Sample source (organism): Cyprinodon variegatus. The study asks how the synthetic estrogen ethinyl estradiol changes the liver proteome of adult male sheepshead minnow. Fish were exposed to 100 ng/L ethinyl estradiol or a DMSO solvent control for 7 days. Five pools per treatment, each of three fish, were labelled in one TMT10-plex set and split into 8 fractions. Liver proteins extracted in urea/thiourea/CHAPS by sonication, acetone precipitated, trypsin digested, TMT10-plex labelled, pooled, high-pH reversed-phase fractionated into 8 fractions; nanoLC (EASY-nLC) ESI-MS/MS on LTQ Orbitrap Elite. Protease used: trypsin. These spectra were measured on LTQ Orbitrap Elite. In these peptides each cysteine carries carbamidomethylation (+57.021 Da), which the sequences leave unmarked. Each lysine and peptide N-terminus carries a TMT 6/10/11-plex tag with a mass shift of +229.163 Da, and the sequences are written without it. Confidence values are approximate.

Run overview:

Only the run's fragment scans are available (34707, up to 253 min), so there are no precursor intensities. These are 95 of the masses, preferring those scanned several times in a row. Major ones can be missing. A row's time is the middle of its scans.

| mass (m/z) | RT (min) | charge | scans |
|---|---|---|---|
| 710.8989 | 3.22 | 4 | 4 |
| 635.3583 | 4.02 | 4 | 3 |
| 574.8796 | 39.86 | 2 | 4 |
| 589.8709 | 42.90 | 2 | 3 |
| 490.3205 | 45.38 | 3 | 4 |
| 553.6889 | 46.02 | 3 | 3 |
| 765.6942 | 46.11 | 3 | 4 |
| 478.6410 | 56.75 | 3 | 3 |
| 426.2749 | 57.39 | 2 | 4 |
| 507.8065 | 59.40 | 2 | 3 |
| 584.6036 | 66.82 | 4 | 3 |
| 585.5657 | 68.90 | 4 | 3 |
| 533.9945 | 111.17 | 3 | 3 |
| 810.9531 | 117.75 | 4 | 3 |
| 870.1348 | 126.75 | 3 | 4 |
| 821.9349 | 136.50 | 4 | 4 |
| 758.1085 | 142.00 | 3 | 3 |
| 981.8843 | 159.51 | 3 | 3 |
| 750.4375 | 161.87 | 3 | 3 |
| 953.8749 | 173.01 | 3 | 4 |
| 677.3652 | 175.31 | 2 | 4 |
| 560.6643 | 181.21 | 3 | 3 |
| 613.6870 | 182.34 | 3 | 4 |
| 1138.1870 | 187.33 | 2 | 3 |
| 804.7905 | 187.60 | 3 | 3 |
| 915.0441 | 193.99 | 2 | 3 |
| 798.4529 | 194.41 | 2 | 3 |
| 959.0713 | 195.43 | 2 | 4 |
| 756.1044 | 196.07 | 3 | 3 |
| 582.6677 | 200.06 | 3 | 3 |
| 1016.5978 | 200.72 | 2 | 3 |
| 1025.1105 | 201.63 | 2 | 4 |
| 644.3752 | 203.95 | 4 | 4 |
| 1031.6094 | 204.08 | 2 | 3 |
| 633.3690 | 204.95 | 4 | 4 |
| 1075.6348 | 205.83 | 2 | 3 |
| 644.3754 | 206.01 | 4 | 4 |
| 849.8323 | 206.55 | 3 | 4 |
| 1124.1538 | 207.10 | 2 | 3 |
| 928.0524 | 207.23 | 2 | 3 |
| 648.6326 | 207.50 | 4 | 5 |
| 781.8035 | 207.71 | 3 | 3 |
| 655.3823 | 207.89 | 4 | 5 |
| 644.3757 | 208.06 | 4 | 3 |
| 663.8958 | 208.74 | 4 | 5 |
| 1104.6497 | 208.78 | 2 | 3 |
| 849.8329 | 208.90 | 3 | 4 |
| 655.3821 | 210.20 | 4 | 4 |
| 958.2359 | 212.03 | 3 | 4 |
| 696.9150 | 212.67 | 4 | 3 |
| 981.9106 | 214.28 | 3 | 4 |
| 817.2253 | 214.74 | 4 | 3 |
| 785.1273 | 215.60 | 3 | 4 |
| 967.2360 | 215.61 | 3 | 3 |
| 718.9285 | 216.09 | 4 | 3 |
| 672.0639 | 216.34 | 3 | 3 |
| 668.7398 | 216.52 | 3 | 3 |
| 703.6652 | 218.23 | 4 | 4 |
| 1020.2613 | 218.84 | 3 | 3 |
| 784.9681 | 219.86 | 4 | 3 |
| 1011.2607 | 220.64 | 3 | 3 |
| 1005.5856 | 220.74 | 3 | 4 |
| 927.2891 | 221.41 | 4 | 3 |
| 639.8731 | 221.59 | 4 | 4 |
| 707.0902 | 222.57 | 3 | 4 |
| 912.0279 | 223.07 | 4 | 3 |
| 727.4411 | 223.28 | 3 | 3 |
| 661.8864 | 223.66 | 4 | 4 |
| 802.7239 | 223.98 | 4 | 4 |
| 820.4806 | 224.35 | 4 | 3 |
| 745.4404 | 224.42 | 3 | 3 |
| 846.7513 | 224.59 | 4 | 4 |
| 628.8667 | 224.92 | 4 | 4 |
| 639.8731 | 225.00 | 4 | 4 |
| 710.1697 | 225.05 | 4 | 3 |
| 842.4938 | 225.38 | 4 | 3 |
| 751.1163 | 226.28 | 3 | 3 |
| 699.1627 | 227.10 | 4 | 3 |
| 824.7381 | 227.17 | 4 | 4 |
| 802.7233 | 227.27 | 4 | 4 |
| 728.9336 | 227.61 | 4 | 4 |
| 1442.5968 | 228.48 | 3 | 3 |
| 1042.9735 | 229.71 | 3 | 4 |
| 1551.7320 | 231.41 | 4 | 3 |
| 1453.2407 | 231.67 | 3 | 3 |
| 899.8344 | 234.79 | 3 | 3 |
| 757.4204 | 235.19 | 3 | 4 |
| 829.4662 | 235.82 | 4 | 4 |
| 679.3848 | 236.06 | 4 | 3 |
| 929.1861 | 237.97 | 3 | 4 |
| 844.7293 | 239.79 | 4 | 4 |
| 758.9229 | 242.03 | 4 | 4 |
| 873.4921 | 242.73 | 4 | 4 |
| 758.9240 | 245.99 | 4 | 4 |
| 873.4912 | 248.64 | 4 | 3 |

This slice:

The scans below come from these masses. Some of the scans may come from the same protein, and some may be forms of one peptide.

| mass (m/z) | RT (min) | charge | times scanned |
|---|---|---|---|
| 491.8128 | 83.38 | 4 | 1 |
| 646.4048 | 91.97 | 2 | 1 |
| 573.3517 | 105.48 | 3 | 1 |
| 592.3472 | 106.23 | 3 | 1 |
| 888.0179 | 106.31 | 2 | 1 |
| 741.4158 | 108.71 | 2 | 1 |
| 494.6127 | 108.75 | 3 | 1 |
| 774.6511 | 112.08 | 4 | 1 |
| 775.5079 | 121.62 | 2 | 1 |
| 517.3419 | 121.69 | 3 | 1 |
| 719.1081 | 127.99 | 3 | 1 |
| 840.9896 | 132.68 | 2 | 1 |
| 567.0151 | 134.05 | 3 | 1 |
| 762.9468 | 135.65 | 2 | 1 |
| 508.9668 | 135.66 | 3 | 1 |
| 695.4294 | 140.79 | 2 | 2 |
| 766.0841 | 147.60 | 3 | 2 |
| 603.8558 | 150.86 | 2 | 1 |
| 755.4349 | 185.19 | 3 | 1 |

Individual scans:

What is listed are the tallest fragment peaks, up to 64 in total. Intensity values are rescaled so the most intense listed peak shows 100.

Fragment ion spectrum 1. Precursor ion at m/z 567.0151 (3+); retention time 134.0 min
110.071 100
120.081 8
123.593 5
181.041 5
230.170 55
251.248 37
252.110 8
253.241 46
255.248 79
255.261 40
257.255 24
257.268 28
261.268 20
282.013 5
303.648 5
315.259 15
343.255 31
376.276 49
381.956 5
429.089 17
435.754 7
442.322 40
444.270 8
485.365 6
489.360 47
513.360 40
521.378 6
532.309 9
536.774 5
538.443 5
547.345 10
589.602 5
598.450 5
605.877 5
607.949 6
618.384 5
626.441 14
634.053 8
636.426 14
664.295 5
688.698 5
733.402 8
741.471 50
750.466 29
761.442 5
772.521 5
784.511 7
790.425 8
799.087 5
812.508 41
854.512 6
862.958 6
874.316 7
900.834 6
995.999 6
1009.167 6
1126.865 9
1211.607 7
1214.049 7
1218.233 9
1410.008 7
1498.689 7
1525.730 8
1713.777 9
Assignments:
110.071: imm H
120.081: imm F
230.170: cleaved tag
252.110: internal HN
315.259: a1
343.255: b1
376.276: y1
435.754: y5-NH3++
442.322: b2
444.270: y5++
485.365: a3
489.360: y2
513.360: b3
532.309: b8++
598.450: a4
626.441: b4
636.426: y3
741.471: b5
750.466: y4
784.511: a6
812.508: b6
Top candidate: IVALN[+0.9840]AHNFLK (confidence 0.99)
Source protein: rRNA 2'-O-methyltransferase fibrillarin (A0A3Q2D3R7)

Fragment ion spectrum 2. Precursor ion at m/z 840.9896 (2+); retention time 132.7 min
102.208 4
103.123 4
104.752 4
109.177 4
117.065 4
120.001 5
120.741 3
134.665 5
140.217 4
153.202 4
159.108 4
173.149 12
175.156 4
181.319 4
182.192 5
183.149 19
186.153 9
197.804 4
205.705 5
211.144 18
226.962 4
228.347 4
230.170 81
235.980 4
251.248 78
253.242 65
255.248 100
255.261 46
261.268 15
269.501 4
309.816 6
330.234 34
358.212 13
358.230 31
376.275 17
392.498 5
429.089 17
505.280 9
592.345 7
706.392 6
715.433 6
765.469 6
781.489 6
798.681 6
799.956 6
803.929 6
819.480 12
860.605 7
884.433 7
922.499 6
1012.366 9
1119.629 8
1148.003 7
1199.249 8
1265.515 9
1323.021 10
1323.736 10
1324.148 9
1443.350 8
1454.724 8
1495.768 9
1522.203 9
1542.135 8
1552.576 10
Assignments:
230.170: cleaved tag
330.234: a1
358.230: b1
376.275: y1
592.345: y3
706.392: y4
715.433: b4
819.480: y5
1323.736: y9
Top candidate: QPIFFINSEK (confidence 0.90)
Source protein: Platelet-activating factor acetylhydrolase (A0A3Q2FCP2)

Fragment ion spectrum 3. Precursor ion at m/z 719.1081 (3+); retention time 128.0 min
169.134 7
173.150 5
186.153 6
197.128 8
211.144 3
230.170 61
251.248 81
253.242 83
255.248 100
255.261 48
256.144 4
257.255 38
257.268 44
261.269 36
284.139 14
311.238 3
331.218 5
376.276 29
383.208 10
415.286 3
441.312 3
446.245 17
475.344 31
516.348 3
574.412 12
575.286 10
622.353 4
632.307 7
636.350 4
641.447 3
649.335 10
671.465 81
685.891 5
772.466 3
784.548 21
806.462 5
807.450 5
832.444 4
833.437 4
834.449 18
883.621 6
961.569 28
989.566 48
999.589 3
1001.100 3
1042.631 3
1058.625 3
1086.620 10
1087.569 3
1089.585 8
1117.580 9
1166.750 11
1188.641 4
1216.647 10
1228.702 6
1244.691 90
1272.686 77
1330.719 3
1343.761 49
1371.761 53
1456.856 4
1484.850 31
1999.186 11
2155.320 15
Assignments:
230.170: cleaved tag
331.218: b1
376.276: y1
383.208: internal PWV
446.245: b2
475.344: y2
574.412: y3
575.286: b3
632.307: b4
671.465: y4
784.548: y5
883.621: y6
961.569: a5
989.566: b5
1058.625: a6
1086.620: b6
1166.750: y8
1371.761: b8
1456.856: a9
1484.850: b9
2155.320: p
Top candidate: TDEGKPWVLPVVK (confidence 0.99)
Source protein: Aspartate aminotransferase (A0A3Q2CY87)

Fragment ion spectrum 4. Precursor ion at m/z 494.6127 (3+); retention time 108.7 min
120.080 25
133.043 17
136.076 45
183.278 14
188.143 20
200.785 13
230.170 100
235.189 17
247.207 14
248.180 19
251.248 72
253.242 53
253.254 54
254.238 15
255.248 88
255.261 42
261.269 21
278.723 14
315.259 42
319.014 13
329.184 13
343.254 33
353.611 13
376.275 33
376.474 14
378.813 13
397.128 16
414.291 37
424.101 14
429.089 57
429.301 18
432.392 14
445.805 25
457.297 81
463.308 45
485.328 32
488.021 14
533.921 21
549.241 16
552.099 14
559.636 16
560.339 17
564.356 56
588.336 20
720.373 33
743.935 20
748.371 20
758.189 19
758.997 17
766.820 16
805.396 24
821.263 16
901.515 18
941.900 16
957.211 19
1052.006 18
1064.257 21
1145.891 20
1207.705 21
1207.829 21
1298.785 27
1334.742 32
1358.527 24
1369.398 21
Assignments:
133.043: imm C(cam)
230.170: cleaved tag
315.259: a1
343.254: b1
376.275: y1
429.301: a2
457.297: b2
463.308: y2
560.339: a3
564.356: y3
588.336: b3
720.373: a4
748.371: b4
805.396: b5
Top candidate: INMCGLTSK (confidence 0.99)
Source protein: Aspartate aminotransferase (A0A3Q2CY87)

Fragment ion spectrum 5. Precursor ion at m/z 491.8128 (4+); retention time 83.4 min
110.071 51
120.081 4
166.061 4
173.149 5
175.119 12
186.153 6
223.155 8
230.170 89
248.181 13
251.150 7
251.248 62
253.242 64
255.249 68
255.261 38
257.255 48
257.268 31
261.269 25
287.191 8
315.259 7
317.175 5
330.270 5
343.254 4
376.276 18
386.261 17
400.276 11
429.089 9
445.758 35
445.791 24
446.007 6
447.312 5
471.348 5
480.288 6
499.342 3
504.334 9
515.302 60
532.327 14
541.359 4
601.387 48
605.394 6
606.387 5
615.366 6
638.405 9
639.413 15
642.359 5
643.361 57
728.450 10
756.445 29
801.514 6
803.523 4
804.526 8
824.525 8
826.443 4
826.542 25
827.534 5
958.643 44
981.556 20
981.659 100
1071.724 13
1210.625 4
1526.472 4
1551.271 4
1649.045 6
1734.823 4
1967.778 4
Assignments:
110.071: imm H
230.170: cleaved tag
287.191: b1
376.276: y1
400.276: b2
447.312: y2
504.334: y3
515.302: b3
601.387: y4
615.366: a4
643.361: b4
728.450: a5
756.445: b5
958.643: y5
1071.724: y6
Top candidate: GIDQIHIKPGAK (confidence 0.99)
Source protein: rRNA 2'-O-methyltransferase fibrillarin (A0A3Q2D3R7)

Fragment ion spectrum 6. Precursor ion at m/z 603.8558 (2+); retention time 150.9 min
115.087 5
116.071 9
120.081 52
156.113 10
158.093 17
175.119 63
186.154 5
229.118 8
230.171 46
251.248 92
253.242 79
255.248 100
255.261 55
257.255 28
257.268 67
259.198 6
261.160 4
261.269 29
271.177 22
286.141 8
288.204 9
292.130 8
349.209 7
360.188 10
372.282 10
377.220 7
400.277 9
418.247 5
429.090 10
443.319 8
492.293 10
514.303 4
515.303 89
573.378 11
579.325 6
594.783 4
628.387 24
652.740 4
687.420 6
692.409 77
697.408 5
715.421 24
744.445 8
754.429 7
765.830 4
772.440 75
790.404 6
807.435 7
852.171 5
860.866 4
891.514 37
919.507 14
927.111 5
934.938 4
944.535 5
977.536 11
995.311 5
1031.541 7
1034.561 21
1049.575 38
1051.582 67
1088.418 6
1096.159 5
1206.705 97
Assignments:
120.081: imm F
158.093: y1-NH3
175.119: y1
230.171: cleaved tag
259.198: a1
271.177: y2-NH3
288.204: y2
292.130: internal SGF
372.282: a2
400.277: b2
418.247: y3-NH3
492.293: y4
515.303: b3
579.325: y5
628.387: b4
687.420: a5
692.409: y6
697.408: b5-H2O
715.421: b5
744.445: a6
754.429: b6-H2O
772.440: b6
790.404: y7-NH3
807.435: y7
891.514: a7
919.507: b7
1206.705: p
Top candidate: GLDLSGFLR (confidence 0.99)
Source protein: Aspartate aminotransferase (A0A3Q2CY87)

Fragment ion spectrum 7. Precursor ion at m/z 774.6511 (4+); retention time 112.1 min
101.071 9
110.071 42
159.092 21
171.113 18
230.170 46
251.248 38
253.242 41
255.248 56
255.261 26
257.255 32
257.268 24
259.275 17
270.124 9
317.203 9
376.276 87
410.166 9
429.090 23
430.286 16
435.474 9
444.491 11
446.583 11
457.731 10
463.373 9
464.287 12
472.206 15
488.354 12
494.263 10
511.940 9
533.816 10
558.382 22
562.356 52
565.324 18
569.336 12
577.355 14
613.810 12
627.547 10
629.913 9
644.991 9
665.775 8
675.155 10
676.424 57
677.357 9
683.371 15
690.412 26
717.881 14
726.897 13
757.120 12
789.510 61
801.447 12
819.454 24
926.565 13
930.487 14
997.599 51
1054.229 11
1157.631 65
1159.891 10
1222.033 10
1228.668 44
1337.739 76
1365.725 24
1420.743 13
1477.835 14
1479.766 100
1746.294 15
Assignments:
101.071: imm Q
110.071: imm H
159.092: imm W
230.170: cleaved tag
317.203: b1
376.276: y1
430.286: b2
472.206: internal PTGTD
562.356: y2
577.355: b3
676.424: b4
683.371: b10++
690.412: y3
789.510: b5
801.447: y4-H2O
819.454: y4
926.565: b6
930.487: y5-NH3
997.599: b7
1157.631: b8
1228.668: b9
1337.739: a10
1365.725: b10
1479.766: b11
Top candidate: SIFVLHACAHNPTGTDPTQEQWK (confidence 0.99)
Source protein: Aspartate aminotransferase (A0A3Q2CY87)

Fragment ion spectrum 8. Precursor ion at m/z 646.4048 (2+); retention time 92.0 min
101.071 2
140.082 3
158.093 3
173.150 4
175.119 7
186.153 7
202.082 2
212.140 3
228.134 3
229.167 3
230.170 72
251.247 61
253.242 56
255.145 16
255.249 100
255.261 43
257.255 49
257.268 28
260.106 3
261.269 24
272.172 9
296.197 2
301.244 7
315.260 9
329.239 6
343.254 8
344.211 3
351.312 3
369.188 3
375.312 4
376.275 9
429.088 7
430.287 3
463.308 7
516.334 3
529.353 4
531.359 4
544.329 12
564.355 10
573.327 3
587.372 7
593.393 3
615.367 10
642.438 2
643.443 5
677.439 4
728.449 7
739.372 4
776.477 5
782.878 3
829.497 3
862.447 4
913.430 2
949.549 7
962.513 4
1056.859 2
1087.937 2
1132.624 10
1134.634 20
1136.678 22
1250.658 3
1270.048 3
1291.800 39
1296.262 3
Assignments:
230.170: cleaved tag
315.260: a1
343.254: b1
376.275: y1
430.287: b2
463.308: y2
516.334: a3
544.329: b3
564.355: y3
587.372: a4
615.367: b4
677.439: y4
728.449: b5
829.497: b6
949.549: y7
1291.800: p
Top candidate: LSNALTSK (confidence 0.90)
Source protein: sphinganine-1-phosphate aldolase (A0A3Q2CG36)

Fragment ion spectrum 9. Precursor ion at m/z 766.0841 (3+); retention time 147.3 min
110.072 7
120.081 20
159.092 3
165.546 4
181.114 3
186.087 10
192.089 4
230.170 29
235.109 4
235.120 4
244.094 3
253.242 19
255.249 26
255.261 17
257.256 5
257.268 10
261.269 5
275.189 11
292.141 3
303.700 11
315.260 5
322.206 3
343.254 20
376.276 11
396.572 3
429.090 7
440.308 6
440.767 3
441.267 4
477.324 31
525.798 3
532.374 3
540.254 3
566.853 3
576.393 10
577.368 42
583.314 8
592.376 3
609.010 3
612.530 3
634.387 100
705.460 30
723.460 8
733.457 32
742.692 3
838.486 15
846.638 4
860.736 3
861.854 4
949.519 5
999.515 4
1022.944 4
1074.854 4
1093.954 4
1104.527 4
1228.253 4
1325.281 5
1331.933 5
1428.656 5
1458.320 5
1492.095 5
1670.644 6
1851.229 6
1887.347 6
Assignments:
110.072: imm H
120.081: imm F
230.170: cleaved tag
235.120: internal PH
244.094: internal QD
292.141: internal PHG
315.260: a1
343.254: b1
376.276: y1
440.308: b2
440.767: b6++
477.324: y2
525.798: b8-H2O++
576.393: y3
577.368: b3
583.314: b9-H2O++
634.387: b4
705.460: a5
723.460: y4
733.457: b5
838.486: y5
949.519: y6-NH3
Top candidate: LPHGVFTSDFQDFVTK (confidence 0.99)
Source protein: Dual specificity mitogen-activated protein kinase kinase 2 (A0A3Q2D8C9)

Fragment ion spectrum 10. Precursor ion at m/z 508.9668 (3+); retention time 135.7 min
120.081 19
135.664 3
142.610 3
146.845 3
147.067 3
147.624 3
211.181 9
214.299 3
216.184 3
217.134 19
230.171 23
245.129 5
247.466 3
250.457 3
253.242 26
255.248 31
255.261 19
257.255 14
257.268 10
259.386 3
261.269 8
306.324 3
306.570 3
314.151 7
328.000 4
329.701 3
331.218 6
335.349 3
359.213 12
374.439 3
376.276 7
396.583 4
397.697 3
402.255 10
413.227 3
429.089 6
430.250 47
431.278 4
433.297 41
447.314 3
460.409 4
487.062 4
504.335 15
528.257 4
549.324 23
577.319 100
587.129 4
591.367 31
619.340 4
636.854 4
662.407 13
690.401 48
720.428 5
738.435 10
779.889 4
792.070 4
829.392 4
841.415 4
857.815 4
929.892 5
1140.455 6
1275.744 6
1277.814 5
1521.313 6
Assignments:
120.081: imm F
217.134: internal PF-CO
230.171: cleaved tag
245.129: internal PF
331.218: a1
359.213: b1
376.276: y1
402.255: a2
430.250: b2
433.297: y2
504.335: y3
549.324: a3
577.319: b3
591.367: y4
662.407: a4
690.401: b4
720.428: y5-H2O
738.435: y5
Top candidate: EAFLPFSAGK (confidence 0.99)
Source protein: Cytochrome P450, family 2, subfamily N, polypeptide 13 (A0A3Q2DNG2)

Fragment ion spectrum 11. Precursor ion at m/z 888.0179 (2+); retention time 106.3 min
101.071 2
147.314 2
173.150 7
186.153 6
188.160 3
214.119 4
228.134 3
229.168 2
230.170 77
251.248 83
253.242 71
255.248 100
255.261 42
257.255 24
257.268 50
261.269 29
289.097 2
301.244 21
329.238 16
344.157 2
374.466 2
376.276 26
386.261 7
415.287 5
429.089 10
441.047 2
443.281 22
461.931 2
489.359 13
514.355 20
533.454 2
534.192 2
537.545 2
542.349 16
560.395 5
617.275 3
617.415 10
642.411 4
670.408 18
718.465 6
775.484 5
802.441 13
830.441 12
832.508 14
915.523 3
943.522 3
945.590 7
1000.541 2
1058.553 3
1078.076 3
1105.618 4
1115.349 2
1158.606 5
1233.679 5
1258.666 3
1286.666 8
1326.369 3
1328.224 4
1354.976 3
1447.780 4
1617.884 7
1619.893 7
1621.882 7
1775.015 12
Assignments:
101.071: imm Q
214.119: internal GGV
228.134: internal LGG
230.170: cleaved tag
301.244: a1
329.238: b1
376.276: y1
386.261: b2
415.287: a3
443.281: b3
489.359: y2
514.355: a4
542.349: b4
560.395: y3
617.415: y4
642.411: a5
670.408: b5
718.465: y5
775.484: y6
802.441: a6
830.441: b6
832.508: y7
915.523: a7
943.522: b7
945.590: y8
1000.541: b8
1105.618: y9
1158.606: b10
1233.679: y10
1286.666: b12
1775.015: p
Top candidate: VGGVQCLGGTGALK (confidence 0.99)
Source protein: Aspartate aminotransferase (A0A3Q2CY87)

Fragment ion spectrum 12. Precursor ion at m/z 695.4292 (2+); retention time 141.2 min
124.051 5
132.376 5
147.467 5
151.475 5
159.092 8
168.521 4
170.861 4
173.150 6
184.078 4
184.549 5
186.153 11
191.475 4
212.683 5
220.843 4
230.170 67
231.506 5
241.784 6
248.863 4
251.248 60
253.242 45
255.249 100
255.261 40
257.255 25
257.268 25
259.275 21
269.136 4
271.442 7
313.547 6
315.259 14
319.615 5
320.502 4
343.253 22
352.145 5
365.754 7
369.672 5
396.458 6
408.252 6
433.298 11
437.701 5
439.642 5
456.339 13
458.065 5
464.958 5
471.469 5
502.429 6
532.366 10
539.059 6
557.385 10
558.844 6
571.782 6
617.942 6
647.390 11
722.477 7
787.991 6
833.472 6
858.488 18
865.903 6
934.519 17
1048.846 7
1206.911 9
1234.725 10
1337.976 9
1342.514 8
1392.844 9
Assignments:
159.092: imm W
230.170: cleaved tag
315.259: a1
343.253: b1
433.298: y2
456.339: b2
532.366: y3
557.385: b3
647.390: y4
833.472: y5
858.488: b5
934.519: y6
Top candidate: LLTWDVGK (confidence 0.99)
Source protein: AP-3 complex subunit mu-2 (A0A3Q2CKX5)

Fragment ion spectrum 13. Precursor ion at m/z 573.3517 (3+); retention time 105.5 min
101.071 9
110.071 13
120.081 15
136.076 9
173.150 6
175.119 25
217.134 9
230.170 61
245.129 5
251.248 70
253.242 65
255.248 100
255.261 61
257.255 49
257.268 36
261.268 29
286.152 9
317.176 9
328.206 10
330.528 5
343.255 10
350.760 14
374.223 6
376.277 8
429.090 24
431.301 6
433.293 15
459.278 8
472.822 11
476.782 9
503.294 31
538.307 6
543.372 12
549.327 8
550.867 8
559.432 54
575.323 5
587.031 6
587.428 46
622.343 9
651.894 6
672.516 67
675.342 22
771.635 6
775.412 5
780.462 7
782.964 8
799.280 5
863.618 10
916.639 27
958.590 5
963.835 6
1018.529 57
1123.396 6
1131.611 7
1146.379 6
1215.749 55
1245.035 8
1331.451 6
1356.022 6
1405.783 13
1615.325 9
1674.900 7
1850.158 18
Assignments:
101.071: imm Q
120.081: imm F
175.119: y1
230.170: cleaved tag
286.152: y2-NH3
350.760: b2++
472.822: b4++
503.294: y4
550.867: b6++
559.432: a1
587.428: b1
651.894: b8++
672.516: a2
675.342: y6
1018.529: y9
1131.611: y10
1215.749: b7
Top candidate: KIPFVGDSIQR (confidence 0.99)
Source protein: sphinganine-1-phosphate aldolase (A0A3Q2CG36)

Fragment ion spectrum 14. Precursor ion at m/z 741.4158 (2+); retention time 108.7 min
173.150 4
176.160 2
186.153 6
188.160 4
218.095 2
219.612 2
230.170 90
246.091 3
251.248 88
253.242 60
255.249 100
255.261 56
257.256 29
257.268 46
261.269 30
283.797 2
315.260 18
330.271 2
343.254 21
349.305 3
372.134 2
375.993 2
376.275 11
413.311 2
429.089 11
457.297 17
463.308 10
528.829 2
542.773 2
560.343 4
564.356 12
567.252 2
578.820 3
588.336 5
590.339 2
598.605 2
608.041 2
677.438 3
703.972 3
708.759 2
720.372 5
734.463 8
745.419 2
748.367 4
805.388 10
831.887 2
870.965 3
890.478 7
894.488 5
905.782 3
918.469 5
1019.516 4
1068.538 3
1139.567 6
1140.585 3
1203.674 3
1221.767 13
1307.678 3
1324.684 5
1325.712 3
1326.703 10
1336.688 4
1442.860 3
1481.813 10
Same neutral mass as scan 4, at another charge and at about the same time. Shared peaks include scan 4's b1, b2, b3, b4, b5, y1, y2 and y3.
Assignments:
230.170: cleaved tag
315.260: a1
343.254: b1
376.275: y1
457.297: b2
463.308: y2
560.343: a3
564.356: y3
588.336: b3
677.438: y4
720.372: a4
734.463: y5
748.367: b4
805.388: b5
890.478: a6
894.488: y6
918.469: b6
1019.516: b7
1139.567: y8
1481.813: p
Top candidate: INMCGLTSK (confidence 0.99)
Source protein: Aspartate aminotransferase (A0A3Q2CY87)

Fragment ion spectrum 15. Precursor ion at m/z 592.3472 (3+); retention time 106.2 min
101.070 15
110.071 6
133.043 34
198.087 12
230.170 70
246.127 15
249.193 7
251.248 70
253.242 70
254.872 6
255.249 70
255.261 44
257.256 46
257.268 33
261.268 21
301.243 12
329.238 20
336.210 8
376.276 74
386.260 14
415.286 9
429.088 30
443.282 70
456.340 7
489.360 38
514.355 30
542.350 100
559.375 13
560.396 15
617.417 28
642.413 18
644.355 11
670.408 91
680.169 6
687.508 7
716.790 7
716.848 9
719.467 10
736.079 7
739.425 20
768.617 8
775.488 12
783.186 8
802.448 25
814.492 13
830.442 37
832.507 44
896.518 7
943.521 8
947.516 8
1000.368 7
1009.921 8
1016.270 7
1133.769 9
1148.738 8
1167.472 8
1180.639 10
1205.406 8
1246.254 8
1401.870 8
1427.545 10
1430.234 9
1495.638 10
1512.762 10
The same neutral mass as scan 11, in a different charge state and at about the same time. Recurring here: that scan's b6, b7, y1, y2, y3, y4, y6 and y7.
Assignments:
101.070: imm Q
133.043: imm C(cam)
230.170: cleaved tag
301.243: a1
329.238: b1
376.276: y1
386.260: b2
415.286: a3
443.282: b3
489.360: y2
514.355: a4
542.350: b4
560.396: y3
617.417: y4
642.413: a5
670.408: b5
775.488: y6
802.448: a6
814.492: y7-H2O
830.442: b6
832.507: y7
943.521: b7
Top candidate: VGGVQCLGGTGALK (confidence 0.99)
Source protein: Aspartate aminotransferase (A0A3Q2CY87)

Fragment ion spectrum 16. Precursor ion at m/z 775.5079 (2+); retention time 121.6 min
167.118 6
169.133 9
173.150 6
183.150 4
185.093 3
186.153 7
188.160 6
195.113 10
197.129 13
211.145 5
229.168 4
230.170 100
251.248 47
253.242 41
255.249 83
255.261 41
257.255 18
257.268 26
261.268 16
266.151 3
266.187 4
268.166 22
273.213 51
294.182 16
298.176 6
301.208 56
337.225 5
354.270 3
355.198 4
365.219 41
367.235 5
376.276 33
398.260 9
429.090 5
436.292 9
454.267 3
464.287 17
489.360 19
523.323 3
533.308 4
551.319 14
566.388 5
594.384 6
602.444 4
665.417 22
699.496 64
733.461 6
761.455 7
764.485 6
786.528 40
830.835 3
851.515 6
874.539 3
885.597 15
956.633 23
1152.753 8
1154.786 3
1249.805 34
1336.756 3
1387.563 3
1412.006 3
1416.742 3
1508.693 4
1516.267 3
Assignments:
230.170: cleaved tag
268.166: internal PVA
273.213: a1
294.182: internal PPV
298.176: internal SPL
301.208: b1
355.198: internal AVSP
365.219: internal PPVA
367.235: internal PVAV
376.276: y1
398.260: b2
454.267: internal PVAVS
464.287: internal PPVAV
489.360: y2
551.319: internal PPVAVS
566.388: a4
594.384: b4
602.444: y3
665.417: b5
699.496: y4
764.485: b6
786.528: y5
851.515: b7
885.597: y6
956.633: y7
1152.753: y9
1249.805: y10
Top candidate: APPVAVSPLIK (confidence 0.99)
Source protein: ATP synthase F(0) complex subunit e, mitochondrial (A0A3Q2D0U3)

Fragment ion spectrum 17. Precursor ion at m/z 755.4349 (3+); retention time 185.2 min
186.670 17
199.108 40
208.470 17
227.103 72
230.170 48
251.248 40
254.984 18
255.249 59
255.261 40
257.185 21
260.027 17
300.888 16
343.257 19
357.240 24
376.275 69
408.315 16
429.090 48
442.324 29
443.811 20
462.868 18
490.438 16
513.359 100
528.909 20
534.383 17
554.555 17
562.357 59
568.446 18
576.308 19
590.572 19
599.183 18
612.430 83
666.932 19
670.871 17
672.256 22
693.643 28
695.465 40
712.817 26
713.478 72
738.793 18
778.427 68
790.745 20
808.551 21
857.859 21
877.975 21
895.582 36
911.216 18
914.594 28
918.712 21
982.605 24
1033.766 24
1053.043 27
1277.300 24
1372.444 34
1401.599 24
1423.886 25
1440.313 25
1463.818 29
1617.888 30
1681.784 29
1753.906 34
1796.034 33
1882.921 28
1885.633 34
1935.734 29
Assignments:
230.170: cleaved tag
343.257: b1
376.275: y1
442.324: b2
513.359: b3
562.357: y2
612.430: b4
695.465: b5-H2O
713.478: b5
778.427: y4
808.551: b6-H2O
895.582: b7-H2O
982.605: b8-H2O
Top candidate: IVAVTLSSPELFSEWK (confidence 0.99)
Source protein: Aspartate aminotransferase (A0A3Q2CY87)

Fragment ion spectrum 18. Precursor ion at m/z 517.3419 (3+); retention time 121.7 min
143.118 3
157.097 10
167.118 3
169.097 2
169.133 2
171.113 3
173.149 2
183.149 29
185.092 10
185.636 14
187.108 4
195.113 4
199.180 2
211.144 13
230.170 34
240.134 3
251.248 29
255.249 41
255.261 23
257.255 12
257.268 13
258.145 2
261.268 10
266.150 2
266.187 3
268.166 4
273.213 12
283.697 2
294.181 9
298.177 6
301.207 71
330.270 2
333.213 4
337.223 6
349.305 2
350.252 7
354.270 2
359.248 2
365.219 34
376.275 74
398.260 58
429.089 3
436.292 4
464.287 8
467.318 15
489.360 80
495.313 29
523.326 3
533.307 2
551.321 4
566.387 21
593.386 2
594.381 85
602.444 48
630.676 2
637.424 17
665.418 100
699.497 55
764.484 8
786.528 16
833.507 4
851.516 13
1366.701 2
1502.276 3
Same neutral mass as scan 16, at another charge and at about the same time. The peaks in common include that scan's b5, b6, b7, y1, y2, y3, y4 and y5.
Assignments:
143.118: internal VA-CO
157.097: internal SP-CO
167.118: internal PP-CO
169.097: internal VS-H2O
171.113: internal VA
183.149: internal PL-CO
185.092: internal SP
187.108: internal VS
195.113: internal PP
211.144: internal PL
230.170: cleaved tag
240.134: internal AVS-H2O
258.145: internal AVS
268.166: internal PVA
273.213: a1
294.181: internal PPV
298.177: internal SPL
301.207: b1
350.252: y4++
359.248: y1-NH3
365.219: internal PPVA
376.275: y1
398.260: b2
464.287: internal PPVAV
467.318: a3
489.360: y2
495.313: b3
551.321: internal PPVAVS
566.387: a4
594.381: b4
602.444: y3
637.424: a5
665.418: b5
699.497: y4
764.484: b6
786.528: y5
833.507: b7-H2O
851.516: b7
Top candidate: APPVAVSPLIK (confidence 0.99)
Source protein: ATP synthase F(0) complex subunit e, mitochondrial (A0A3Q2D0U3)

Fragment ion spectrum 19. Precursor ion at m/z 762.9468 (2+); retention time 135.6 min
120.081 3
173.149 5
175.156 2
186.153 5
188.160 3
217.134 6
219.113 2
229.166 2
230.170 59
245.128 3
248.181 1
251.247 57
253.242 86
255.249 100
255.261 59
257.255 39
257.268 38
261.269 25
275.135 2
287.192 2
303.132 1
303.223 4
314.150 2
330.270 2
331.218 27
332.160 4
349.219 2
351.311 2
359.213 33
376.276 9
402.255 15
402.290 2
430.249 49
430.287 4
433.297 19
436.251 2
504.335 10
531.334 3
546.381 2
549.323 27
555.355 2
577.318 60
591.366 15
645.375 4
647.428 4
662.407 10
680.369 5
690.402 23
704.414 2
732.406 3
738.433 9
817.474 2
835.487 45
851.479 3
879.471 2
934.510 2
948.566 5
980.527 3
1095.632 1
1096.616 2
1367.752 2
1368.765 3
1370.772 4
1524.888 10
Same neutral mass as scan 10, in a different charge state and at about the same time. Recurring here: that scan's b2, b3, b4, y1, y2, y3, y4 and y5.
Assignments:
120.081: imm F
230.170: cleaved tag
314.150: internal PFS-H2O
331.218: a1
332.160: internal PFS
359.213: b1
376.276: y1
402.255: a2
430.249: b2
433.297: y2
504.335: y3
549.323: a3
577.318: b3
591.366: y4
662.407: a4
690.402: b4
738.433: y5
817.474: y6-H2O
835.487: y6
948.566: y7
1095.632: y8
1524.888: p
Top candidate: EAFLPFSAGK (confidence 0.99)
Source protein: Cytochrome P450, family 2, subfamily N, polypeptide 13 (A0A3Q2DNG2)
Apparently also in the isolation window: TVTNSFTIGK, charge 2, m/z 763.45; its peaks: b2 430.287, b3 531.334, y3 546.381, b4 645.375, y4 647.428, b5 732.406, b6 879.471, b7 980.527, y8 1096.616

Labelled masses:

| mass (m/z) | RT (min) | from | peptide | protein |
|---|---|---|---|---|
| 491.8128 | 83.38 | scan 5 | GIDQIHIKPGAK | rRNA 2'-O-methyltransferase fibrillarin (A0A3Q2D3R7) |
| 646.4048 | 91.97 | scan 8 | LSNALTSK | sphinganine-1-phosphate aldolase (A0A3Q2CG36) |
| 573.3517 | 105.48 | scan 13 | KIPFVGDSIQR | sphinganine-1-phosphate aldolase (A0A3Q2CG36) |
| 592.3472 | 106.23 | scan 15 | VGGVQCLGGTGALK | Aspartate aminotransferase (A0A3Q2CY87) |
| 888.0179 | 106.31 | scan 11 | VGGVQCLGGTGALK | Aspartate aminotransferase (A0A3Q2CY87) |
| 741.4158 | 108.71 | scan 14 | INMCGLTSK | Aspartate aminotransferase (A0A3Q2CY87) |
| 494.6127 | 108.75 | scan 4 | INMCGLTSK | Aspartate aminotransferase (A0A3Q2CY87) |
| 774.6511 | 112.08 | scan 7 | SIFVLHACAHNPTGTDPTQEQWK | Aspartate aminotransferase (A0A3Q2CY87) |
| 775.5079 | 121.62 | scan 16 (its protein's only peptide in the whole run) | APPVAVSPLIK | ATP synthase F(0) complex subunit e, mitochondrial (A0A3Q2D0U3) (rests on one peptide) |
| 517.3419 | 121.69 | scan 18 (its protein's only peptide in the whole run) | APPVAVSPLIK | ATP synthase F(0) complex subunit e, mitochondrial (A0A3Q2D0U3) (rests on one peptide) |
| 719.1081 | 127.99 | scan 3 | TDEGKPWVLPVVK | Aspartate aminotransferase (A0A3Q2CY87) |
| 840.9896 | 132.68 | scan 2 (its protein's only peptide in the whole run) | QPIFFINSEK | Platelet-activating factor acetylhydrolase (A0A3Q2FCP2) (rests on one peptide) |
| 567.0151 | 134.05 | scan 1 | IVALN[+0.9840]AHNFLK | rRNA 2'-O-methyltransferase fibrillarin (A0A3Q2D3R7) |
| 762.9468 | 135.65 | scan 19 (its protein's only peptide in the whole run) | EAFLPFSAGK | Cytochrome P450, family 2, subfamily N, polypeptide 13 (A0A3Q2DNG2) (rests on one peptide) |
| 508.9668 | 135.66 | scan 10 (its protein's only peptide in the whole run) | EAFLPFSAGK | Cytochrome P450, family 2, subfamily N, polypeptide 13 (A0A3Q2DNG2) (rests on one peptide) |
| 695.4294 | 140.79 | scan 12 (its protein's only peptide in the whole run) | LLTWDVGK | AP-3 complex subunit mu-2 (A0A3Q2CKX5) (rests on one peptide) |
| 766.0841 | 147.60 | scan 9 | LPHGVFTSDFQDFVTK | Dual specificity mitogen-activated protein kinase kinase 2 (A0A3Q2D8C9) |
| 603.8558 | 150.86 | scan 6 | GLDLSGFLR | Aspartate aminotransferase (A0A3Q2CY87) |
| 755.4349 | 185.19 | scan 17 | IVAVTLSSPELFSEWK | Aspartate aminotransferase (A0A3Q2CY87) |

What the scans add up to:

- Scans 1 and 5: 2 peptides of rRNA 2'-O-methyltransferase fibrillarin (A0A3Q2D3R7). These scans cover residues 145-156 and 239-249 of its 315 residues.
- Scans 3, 4, 6, 7, 11, 14, 15 and 17: 6 peptides of Aspartate aminotransferase (A0A3Q2CY87). These scans cover residues 40-52, 98-111, 165-173, 182-204, 303-318 and 385-393 of its 410 residues.
- Scans 8 and 13: 2 peptides of sphinganine-1-phosphate aldolase (A0A3Q2CG36). These scans cover residues 75-85 and 459-466 of its 565 residues.